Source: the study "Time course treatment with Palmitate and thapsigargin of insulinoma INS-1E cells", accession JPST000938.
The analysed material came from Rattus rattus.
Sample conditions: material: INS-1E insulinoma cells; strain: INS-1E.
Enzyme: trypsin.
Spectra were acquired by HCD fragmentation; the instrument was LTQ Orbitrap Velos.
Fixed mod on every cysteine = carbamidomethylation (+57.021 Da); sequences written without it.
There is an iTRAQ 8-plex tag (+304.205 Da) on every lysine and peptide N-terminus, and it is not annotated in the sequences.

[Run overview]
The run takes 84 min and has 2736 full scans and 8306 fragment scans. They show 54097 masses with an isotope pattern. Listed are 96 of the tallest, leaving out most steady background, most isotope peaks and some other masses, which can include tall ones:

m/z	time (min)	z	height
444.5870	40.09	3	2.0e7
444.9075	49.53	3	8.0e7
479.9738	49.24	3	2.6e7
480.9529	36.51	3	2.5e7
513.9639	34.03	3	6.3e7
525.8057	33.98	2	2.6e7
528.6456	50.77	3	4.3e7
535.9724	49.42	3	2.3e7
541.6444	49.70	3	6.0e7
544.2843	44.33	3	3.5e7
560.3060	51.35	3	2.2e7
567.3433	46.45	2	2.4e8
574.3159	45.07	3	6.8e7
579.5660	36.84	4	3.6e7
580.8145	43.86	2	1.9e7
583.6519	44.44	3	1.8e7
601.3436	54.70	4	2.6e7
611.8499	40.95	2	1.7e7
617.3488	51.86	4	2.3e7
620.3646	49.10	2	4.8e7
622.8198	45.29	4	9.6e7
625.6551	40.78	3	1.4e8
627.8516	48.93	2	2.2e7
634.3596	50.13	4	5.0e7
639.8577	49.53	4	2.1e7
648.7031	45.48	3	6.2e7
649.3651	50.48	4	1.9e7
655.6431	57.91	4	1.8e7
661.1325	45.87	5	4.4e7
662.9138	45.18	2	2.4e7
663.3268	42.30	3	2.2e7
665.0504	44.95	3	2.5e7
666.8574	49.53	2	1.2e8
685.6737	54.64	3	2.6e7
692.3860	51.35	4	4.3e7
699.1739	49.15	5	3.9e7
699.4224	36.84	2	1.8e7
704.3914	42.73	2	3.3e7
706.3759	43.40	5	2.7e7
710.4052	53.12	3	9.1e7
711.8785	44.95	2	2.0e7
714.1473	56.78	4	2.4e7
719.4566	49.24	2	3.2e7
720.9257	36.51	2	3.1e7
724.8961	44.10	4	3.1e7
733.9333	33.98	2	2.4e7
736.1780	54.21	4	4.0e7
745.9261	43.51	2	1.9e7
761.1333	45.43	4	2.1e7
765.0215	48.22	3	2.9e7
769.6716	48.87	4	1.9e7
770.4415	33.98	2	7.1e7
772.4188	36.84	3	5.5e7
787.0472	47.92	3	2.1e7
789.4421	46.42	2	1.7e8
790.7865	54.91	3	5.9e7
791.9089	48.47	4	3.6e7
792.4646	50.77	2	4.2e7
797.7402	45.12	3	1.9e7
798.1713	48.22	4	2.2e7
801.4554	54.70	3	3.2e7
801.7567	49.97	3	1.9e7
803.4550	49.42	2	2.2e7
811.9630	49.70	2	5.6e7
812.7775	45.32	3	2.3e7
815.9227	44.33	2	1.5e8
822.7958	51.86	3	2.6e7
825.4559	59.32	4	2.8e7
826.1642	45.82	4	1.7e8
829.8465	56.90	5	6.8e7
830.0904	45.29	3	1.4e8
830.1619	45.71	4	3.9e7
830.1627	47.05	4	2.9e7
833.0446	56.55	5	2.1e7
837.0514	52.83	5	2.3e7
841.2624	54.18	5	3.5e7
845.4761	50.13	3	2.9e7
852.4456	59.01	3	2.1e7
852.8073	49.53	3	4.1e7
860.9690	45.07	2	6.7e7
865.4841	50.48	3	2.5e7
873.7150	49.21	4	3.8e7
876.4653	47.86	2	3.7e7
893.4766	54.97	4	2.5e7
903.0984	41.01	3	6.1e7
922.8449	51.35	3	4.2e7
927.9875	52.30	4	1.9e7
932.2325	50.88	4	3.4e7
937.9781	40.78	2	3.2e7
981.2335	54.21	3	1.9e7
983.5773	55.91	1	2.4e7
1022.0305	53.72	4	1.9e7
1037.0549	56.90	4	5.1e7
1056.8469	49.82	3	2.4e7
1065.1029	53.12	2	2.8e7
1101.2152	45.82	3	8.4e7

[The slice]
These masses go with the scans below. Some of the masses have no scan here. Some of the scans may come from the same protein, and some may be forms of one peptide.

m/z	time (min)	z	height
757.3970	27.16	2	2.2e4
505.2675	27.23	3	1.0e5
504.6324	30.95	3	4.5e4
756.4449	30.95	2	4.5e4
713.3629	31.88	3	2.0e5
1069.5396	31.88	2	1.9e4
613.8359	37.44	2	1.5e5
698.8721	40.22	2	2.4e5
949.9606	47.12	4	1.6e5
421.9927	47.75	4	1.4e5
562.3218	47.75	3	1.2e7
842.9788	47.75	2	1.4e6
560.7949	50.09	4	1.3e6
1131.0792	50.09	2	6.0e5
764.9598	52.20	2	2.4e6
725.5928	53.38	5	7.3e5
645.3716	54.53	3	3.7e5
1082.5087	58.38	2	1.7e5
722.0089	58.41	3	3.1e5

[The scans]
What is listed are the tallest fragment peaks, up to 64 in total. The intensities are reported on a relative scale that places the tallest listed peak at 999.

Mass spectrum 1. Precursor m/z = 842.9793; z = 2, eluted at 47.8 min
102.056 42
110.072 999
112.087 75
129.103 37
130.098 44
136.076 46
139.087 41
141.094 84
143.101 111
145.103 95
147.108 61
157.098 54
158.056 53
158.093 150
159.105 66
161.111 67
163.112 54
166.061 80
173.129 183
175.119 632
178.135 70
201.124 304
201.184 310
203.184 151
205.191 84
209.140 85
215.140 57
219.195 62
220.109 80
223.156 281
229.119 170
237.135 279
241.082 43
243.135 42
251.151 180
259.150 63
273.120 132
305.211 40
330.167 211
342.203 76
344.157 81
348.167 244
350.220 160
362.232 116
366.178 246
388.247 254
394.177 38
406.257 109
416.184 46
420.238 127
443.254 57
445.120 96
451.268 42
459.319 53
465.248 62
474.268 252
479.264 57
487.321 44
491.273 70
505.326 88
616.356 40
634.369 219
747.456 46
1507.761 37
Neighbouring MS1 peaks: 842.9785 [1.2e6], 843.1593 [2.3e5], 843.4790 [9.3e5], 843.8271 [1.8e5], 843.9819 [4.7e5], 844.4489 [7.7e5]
Annotated peaks:
imm. H	110.072
y1	175.119
y4	474.268
int HID	366.178
b3	634.369
int IVH	350.220
y1-NH3	158.093
y2-NH3	273.120
b1	406.257
b2	505.326
y3-NH3	344.157
int VEI	342.203
imm. R-NH3	112.087
int VHID	465.248
int EIVH	479.264
b4	747.456
b2-H2O	487.321
imm. E	102.056
cleaved tag	305.211
b3-H2O	616.356
Candidate sequences: {"TVEIVHIDIADR": "99%"}
Source protein: Phosphatidylinositol transfer protein beta isoform (Pitpnb, P53812, Rattus norvegicus)

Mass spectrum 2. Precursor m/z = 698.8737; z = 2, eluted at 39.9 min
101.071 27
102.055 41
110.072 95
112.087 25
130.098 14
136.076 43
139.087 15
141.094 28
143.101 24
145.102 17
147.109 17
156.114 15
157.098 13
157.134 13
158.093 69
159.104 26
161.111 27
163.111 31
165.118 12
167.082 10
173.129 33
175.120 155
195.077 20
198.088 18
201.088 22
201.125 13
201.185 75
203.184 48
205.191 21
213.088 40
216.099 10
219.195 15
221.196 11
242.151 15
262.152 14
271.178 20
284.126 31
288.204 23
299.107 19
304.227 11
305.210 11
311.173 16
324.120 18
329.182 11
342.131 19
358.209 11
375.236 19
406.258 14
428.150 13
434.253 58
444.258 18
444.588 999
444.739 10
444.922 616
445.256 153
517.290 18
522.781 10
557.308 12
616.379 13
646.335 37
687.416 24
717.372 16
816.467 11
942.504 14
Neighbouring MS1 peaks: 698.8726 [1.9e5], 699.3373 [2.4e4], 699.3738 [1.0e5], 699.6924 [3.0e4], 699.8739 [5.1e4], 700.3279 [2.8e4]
Annotated peaks:
y1	175.120
y1-NH3	158.093
b1	434.253
imm. E	102.055
b3-CH4SO	646.335
imm. Q	101.071
imm. R-NH3	112.087
y6	687.416
y2	288.204
y2-NH3	271.178
y3	375.236
b2-CH4SO	517.290
b4-CH4SO	717.372
a1	406.258
y5	616.379
y3-NH3	358.209
cleaved tag	305.210
y7	816.467
Candidate sequences: {"EM[Oxidation]EALQSLR": "90%"}
Source protein: Lysine-specific demethylase 5B (Kdm5b, A0A0G2K3N6, Rattus norvegicus)

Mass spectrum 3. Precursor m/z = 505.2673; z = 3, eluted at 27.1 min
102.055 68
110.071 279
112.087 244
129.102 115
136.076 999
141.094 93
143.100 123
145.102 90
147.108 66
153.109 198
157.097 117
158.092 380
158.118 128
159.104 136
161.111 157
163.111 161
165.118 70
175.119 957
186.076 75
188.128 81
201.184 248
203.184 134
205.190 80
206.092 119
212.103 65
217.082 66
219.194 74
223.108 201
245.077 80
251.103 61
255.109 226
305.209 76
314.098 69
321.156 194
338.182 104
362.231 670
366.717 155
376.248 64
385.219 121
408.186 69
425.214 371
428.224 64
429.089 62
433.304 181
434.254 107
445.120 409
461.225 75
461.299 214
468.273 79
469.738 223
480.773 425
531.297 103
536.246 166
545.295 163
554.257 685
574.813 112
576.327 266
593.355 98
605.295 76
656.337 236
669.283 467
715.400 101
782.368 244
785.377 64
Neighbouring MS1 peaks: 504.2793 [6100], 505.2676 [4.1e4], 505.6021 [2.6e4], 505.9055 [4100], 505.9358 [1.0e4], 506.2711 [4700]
Annotated peaks:
imm. Y	136.076
y1	175.119
y4	554.257
b1	362.231
y5	669.283
b6^2	480.773
y1-NH3	158.092
y3	425.214
b3	576.327
imm. R-NH3	112.087
y6	782.368
y7^2	469.738
b2	461.299
int SY-CO	223.108
y2-NH3	321.156
a2	433.304
y4-H2O	536.246
b7^2	545.295
b4^2	366.717
int DRI	385.219
y2	338.182
b4-NH3	715.400
int DE	245.077
cleaved tag	305.209
y7-NH3^2	461.225
y3-NH3	408.186
imm. E	102.055
int ES	217.082
int SY	251.103
Candidate sequences: {"GVDRIDESYR": "99%"}
Source protein: SEC23-interacting protein (Sec23ip, A6IA18, Rattus norvegicus)

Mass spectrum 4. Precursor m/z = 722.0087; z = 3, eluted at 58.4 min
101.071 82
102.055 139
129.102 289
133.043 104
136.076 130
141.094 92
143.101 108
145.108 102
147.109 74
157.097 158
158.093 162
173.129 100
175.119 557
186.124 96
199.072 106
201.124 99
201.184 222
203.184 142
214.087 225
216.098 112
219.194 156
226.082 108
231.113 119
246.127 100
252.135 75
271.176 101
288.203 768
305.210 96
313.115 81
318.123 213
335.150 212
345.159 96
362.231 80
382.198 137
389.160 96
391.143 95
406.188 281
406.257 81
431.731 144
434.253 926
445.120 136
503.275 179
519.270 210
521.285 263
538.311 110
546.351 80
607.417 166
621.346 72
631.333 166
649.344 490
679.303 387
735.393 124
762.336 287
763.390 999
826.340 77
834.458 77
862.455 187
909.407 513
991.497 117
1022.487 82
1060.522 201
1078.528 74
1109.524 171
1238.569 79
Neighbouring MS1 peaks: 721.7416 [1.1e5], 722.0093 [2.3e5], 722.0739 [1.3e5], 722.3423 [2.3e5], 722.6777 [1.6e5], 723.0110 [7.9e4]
Annotated peaks:
b4	763.390
b1	434.253
y1	175.119
y7-CH4SO	909.407
b3	649.344
y5	679.303
y6-CH4SO	762.336
y3	406.188
b2	521.285
y2-NH3	318.123
y2	335.150
y4	519.270
b7-H2O	1060.522
b5	862.455
b2-H2O	503.275
y9-CH4SO	1109.524
b3-H2O	631.333
y1-NH3	158.093
imm. E	102.055
a4	735.393
b6	991.497
int SQ	216.098
imm. C(cam)	133.043
int SI-CO	173.129
int SI	201.124
cleaved tag	305.210
y3-NH3	389.160
int CLA	345.159
y8-CH4SO	1022.487
imm. Q	101.071
a1	406.257
y10-CH4SO	1238.569
y6	826.340
a5	834.458
b7	1078.528
a3	621.346
Candidate sequences: {"ESQNVESIFM[Oxidation]CLACR": "99%"}
Source protein: small monomeric GTPase (Rab33a, D3ZCU8, Rattus norvegicus)

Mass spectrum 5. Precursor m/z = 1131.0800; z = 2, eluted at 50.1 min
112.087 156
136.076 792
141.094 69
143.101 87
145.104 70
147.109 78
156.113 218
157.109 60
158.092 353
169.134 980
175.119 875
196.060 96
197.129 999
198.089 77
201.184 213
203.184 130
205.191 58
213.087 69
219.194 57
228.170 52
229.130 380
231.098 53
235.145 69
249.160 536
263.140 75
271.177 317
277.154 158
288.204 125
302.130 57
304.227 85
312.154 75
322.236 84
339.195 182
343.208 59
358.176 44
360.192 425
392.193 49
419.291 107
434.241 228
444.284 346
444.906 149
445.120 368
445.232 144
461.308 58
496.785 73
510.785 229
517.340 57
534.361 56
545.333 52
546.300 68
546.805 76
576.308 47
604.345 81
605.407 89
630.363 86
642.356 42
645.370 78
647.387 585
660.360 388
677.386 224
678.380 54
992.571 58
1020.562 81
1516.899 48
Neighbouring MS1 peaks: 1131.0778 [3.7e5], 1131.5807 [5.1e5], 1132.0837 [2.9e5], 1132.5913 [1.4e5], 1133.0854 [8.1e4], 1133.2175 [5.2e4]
Annotated peaks: no assignments
Candidate sequences: unidentified

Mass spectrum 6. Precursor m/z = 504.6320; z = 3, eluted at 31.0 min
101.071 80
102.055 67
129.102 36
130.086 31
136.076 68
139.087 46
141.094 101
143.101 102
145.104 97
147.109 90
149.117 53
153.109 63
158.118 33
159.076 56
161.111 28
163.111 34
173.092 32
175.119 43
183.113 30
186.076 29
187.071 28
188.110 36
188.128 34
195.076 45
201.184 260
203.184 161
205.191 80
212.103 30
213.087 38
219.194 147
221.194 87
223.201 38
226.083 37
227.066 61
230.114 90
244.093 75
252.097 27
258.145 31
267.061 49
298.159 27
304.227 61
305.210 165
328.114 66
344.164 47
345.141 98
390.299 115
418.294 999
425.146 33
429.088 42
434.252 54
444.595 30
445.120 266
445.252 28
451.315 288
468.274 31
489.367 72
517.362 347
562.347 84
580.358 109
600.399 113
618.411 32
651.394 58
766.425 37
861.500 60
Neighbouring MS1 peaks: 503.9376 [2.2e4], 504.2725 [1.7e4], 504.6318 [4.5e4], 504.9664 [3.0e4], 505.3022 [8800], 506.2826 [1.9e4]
Annotated peaks:
b1	418.294
b2	517.362
y1	451.315
cleaved tag	305.210
a1	390.299
b3-H2O	600.399
y2	580.358
int TQD	345.141
int TQ	230.114
y2-H2O	562.347
imm. Q	101.071
int QD	244.093
a2	489.367
imm. E	102.055
b5	861.500
y3	651.394
int DA-CO	159.076
y4	766.425
b3	618.411
int TQ-H2O	212.103
int DA	187.071
Candidate sequences: {"LVTQDAEK": "99%"}
Source protein: Lysine-specific demethylase 5B (Kdm5b, A0A0G2K3N6, Rattus norvegicus)

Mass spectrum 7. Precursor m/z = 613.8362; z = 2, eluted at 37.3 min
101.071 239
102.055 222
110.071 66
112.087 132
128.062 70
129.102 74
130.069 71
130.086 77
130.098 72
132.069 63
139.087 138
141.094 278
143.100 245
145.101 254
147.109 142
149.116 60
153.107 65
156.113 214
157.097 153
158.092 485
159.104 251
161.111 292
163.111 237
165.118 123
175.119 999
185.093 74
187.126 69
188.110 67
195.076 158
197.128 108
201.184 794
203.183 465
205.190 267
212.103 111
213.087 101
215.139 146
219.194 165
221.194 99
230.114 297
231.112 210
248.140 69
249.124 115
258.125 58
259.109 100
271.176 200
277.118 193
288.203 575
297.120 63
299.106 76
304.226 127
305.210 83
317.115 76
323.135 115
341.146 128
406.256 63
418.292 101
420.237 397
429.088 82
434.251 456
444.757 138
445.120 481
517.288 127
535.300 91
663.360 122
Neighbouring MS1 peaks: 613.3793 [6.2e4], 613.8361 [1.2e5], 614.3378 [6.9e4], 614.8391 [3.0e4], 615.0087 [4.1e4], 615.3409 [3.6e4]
Annotated peaks:
y1	175.119
y2	288.203
y1-NH3	158.092
b1	434.251
imm. Q	101.071
imm. E	102.055
y2-NH3	271.176
imm. R-NH3	112.087
b2-H2O	517.288
b3	663.360
b2	535.300
cleaved tag	305.210
a1	406.256
Candidate sequences: {"ETQFELR": "80%"}
Source protein: Band 4.1-like protein 4A (Epb41l4a, A0A0G2JW20, Rattus norvegicus), if the peptide is right

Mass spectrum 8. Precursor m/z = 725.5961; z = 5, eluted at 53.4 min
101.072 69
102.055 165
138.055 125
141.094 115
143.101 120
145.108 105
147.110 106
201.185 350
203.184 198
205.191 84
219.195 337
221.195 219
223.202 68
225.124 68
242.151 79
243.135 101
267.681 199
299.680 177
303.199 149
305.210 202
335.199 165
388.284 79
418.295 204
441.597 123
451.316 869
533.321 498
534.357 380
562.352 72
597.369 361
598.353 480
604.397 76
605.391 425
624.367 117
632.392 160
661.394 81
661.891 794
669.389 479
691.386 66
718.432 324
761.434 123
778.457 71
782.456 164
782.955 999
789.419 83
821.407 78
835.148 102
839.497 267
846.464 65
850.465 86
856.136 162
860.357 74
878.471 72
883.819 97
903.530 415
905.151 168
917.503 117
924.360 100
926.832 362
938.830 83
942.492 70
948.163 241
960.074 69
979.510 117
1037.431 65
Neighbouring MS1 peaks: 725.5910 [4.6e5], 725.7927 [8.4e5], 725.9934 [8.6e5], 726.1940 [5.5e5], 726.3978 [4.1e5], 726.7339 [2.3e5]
Annotated peaks:
b8^2	782.955
y1	451.316
b6^2	661.891
b2	533.321
y2	598.353
y3	669.389
y3-CH4SO	605.391
b10^2	903.530
y2-CH4SO	534.357
b5^2	597.369
b7^2	718.432
b9^2	839.497
b18^3	948.163
b1	418.295
cleaved tag	305.210
y2-CH4SO^2	267.681
y2^2	299.680
b17^3	905.151
imm. E	102.055
y3^2	335.199
b3	632.392
y3-CH4SO^2	303.199
b4	761.434
int EL	243.135
int LQ	242.151
a3	604.397
int EK	562.352
b11^2	960.074
imm. Q	101.072
int EL-H2O	225.124
int EKE	691.386
Candidate sequences: {"LDVEKELELQISMRQEM[Dioxidation]ELAM[Oxidation]K": "55%", "LDVEKELELQISM[Dioxidation]RQEMELAM[Oxidation]K": "30%"}
These differ only in where the modification sits.
Source protein: RUN and FYVE domain containing 3 (Rufy3, A0A8I6ARF6, Rattus norvegicus)

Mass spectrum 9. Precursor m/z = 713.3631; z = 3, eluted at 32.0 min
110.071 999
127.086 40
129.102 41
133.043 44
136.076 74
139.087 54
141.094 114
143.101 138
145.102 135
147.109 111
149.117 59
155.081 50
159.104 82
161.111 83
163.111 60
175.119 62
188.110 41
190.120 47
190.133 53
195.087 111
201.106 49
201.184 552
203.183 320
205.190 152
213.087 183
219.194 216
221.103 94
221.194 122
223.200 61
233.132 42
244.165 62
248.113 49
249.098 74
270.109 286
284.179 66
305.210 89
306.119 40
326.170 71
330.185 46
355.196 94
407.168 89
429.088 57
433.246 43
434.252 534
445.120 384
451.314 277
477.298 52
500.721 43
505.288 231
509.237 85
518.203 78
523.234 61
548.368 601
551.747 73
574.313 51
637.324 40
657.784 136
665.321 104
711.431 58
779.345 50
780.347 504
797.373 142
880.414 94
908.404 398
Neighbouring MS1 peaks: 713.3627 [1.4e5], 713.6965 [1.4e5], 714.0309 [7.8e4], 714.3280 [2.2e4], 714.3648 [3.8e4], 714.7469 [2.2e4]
Annotated peaks:
imm. H	110.071
y2	548.368
b1	434.252
b4	780.347
b5	908.404
int GPD	270.109
y1	451.314
b2	505.288
int PD	213.087
b9^2	657.784
int HG	195.087
b3	665.321
a5	880.414
cleaved tag	305.210
int HGPD	407.168
imm. Y	136.076
b7^2	551.747
int PDI	326.170
b6^2	523.234
y3	711.431
a2	477.298
int GP	155.081
imm. C(cam)	133.043
a3	637.324
int GP-CO	127.086
Candidate sequences: {"EACDQHGPDIYPK": "99%"}
Source protein: Oxygen-dependent coproporphyrinogen-III oxidase, mitochondrial (Cpox, Q3B7D0, Rattus norvegicus)

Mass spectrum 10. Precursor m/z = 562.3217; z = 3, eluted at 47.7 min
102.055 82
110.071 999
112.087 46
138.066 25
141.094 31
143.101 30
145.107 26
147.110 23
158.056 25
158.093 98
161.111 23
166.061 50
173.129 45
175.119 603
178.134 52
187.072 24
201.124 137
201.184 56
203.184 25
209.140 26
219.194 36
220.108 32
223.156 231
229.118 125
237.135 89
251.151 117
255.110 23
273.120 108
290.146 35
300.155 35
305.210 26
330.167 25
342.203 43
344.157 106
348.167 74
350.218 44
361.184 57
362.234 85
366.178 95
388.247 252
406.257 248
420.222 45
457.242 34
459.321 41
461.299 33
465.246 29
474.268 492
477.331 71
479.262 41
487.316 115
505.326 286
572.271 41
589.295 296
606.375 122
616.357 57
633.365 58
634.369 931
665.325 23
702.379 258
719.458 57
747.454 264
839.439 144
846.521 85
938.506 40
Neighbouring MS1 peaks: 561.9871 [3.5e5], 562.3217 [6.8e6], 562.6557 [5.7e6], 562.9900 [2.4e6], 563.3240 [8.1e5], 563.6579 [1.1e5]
Same neutral mass as scan 1, in a different charge state and at about the same time. The peaks in common include that scan's b1, b2, b3, b4, y1 and y4.
Annotated peaks:
imm. H	110.071
b3	634.369
y1	175.119
y4	474.268
y5	589.295
b2	505.326
b4	747.454
y6	702.379
b1	406.257
int HI-CO	223.156
y7	839.439
int VE-CO	201.124
int VE	229.118
a3	606.375
int HI	251.151
b2-H2O	487.316
y2-NH3	273.120
y3-NH3	344.157
y1-NH3	158.093
int HID	366.178
int VH	237.135
b5	846.521
imm. E	102.055
a2	477.331
a4	719.458
y3	361.184
b3-H2O	616.357
imm. R-NH3	112.087
y7^2	420.222
int IVH	350.218
int VEI	342.203
y5-NH3	572.271
int EIVH	479.262
y8	938.506
int DIA	300.155
y2	290.146
y4-NH3	457.242
int VHID	465.246
int VH-CO	209.140
cleaved tag	305.210
int AD	187.072
Candidate sequences: {"TVEIVHIDIADR": "99%"}
Source protein: Phosphatidylinositol transfer protein beta isoform (Pitpnb, P53812, Rattus norvegicus)

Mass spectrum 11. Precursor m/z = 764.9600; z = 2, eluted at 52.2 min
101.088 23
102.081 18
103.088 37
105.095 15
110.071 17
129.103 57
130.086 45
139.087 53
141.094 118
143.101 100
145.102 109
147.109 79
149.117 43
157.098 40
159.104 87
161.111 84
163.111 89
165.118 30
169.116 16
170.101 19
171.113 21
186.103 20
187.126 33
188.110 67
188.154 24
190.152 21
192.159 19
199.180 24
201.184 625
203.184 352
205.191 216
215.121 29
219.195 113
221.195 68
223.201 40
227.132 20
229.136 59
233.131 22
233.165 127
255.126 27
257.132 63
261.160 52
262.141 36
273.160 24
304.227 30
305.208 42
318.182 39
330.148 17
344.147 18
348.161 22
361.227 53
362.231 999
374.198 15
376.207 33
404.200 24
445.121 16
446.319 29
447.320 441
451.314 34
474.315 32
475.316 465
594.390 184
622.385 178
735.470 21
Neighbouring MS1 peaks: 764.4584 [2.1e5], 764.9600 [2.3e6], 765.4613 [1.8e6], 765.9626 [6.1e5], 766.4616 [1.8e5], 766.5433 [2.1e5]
Annotated peaks: no assignments
Candidate sequences: unidentified

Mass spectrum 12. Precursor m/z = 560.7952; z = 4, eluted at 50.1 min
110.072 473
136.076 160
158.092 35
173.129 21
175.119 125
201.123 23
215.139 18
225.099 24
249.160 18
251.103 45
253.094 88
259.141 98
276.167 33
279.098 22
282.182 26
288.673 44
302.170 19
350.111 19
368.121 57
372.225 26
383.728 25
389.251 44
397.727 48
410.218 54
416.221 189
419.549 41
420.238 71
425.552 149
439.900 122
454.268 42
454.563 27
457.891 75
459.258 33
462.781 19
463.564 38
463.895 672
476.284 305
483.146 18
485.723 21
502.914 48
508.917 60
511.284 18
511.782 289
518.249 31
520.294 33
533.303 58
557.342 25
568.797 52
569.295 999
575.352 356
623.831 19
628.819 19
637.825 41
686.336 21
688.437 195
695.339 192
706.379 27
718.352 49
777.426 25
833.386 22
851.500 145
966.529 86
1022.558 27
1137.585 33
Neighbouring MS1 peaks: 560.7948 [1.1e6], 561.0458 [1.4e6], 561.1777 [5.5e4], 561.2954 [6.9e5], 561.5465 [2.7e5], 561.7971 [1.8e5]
Annotated peaks:
b7^2	569.295
b9^3	463.895
imm. H	110.072
y5	575.352
y4	476.284
b6^2	511.782
y6	688.437
b9^2	695.339
imm. Y	136.076
b8^3	425.552
y7	851.500
y1	175.119
y2-NH3	259.141
int DH	253.094
y8	966.529
b1	420.238
int DDH	368.121
b4^2	397.727
int DY-CO	251.103
y3	389.251
b2^2	288.673
b5^2	454.268
b8^2	637.825
y1-NH3	158.092
b7	1137.585
y4-NH3	459.258
y2	276.167
b10^3	518.249
b6	1022.558
b3-NH3	706.379
y3-NH3	372.225
b4-NH3	777.426
y5-H2O	557.342
int DH-CO	225.099
int SL	201.123
int DY	279.098
int SL-CO	173.129
b9-H2O^2	686.336
int SLT	302.170
b8-H2O^2	628.819
int DDHD	483.146
int LT	215.139
Candidate sequences: {"DRFAIDDHDYLVSLTR": "99%"}
Source protein: Phosphatidylinositol 5-phosphate 4-kinase type-2 gamma (Pip4k2c, O88370, Rattus norvegicus)

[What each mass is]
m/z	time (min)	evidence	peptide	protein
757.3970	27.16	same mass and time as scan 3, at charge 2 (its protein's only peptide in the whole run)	GVDRIDESYR	Sec23ip (rests on one peptide)
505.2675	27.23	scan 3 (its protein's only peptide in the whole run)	GVDRIDESYR	Sec23ip (rests on one peptide)
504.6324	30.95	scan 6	LVTQDAEK	Kdm5b
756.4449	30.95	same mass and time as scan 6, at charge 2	LVTQDAEK	Kdm5b
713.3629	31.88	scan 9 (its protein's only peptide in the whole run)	EACDQHGPDIYPK	Cpox (rests on one peptide)
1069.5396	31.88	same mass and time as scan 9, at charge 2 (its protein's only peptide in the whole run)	EACDQHGPDIYPK	Cpox (rests on one peptide)
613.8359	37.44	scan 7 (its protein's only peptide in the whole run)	ETQFELR (uncertain)	Epb41l4a, if the peptide is right (rests on one peptide)
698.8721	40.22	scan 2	EM[Oxidation]EALQSLR	Kdm5b
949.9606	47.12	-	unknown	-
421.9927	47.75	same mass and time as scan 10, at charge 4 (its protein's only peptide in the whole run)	TVEIVHIDIADR	Pitpnb (rests on one peptide)
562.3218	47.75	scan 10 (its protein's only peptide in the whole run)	TVEIVHIDIADR	Pitpnb (rests on one peptide)
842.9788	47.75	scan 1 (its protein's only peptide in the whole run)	TVEIVHIDIADR	Pitpnb (rests on one peptide)
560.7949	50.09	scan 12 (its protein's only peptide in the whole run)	DRFAIDDHDYLVSLTR	Pip4k2c (rests on one peptide)
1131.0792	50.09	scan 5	unknown	-
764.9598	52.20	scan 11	unknown	-
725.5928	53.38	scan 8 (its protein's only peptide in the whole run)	LDVEKELELQISMRQEM[Dioxidation]ELAM[Oxidation]K (site uncertain)	Rufy3 (rests on one peptide)
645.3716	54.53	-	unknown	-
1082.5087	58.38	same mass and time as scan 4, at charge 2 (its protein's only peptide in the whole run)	ESQNVESIFM[Oxidation]CLACR	Rab33a (rests on one peptide)
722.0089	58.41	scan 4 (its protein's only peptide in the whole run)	ESQNVESIFM[Oxidation]CLACR	Rab33a (rests on one peptide)

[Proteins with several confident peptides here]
- Scans 2 and 6: 2 peptides of Lysine-specific demethylase 5B (Kdm5b, A0A0G2K3N6, Rattus norvegicus). These scans cover residues 802-809 and 1152-1160 of its 1544 residues.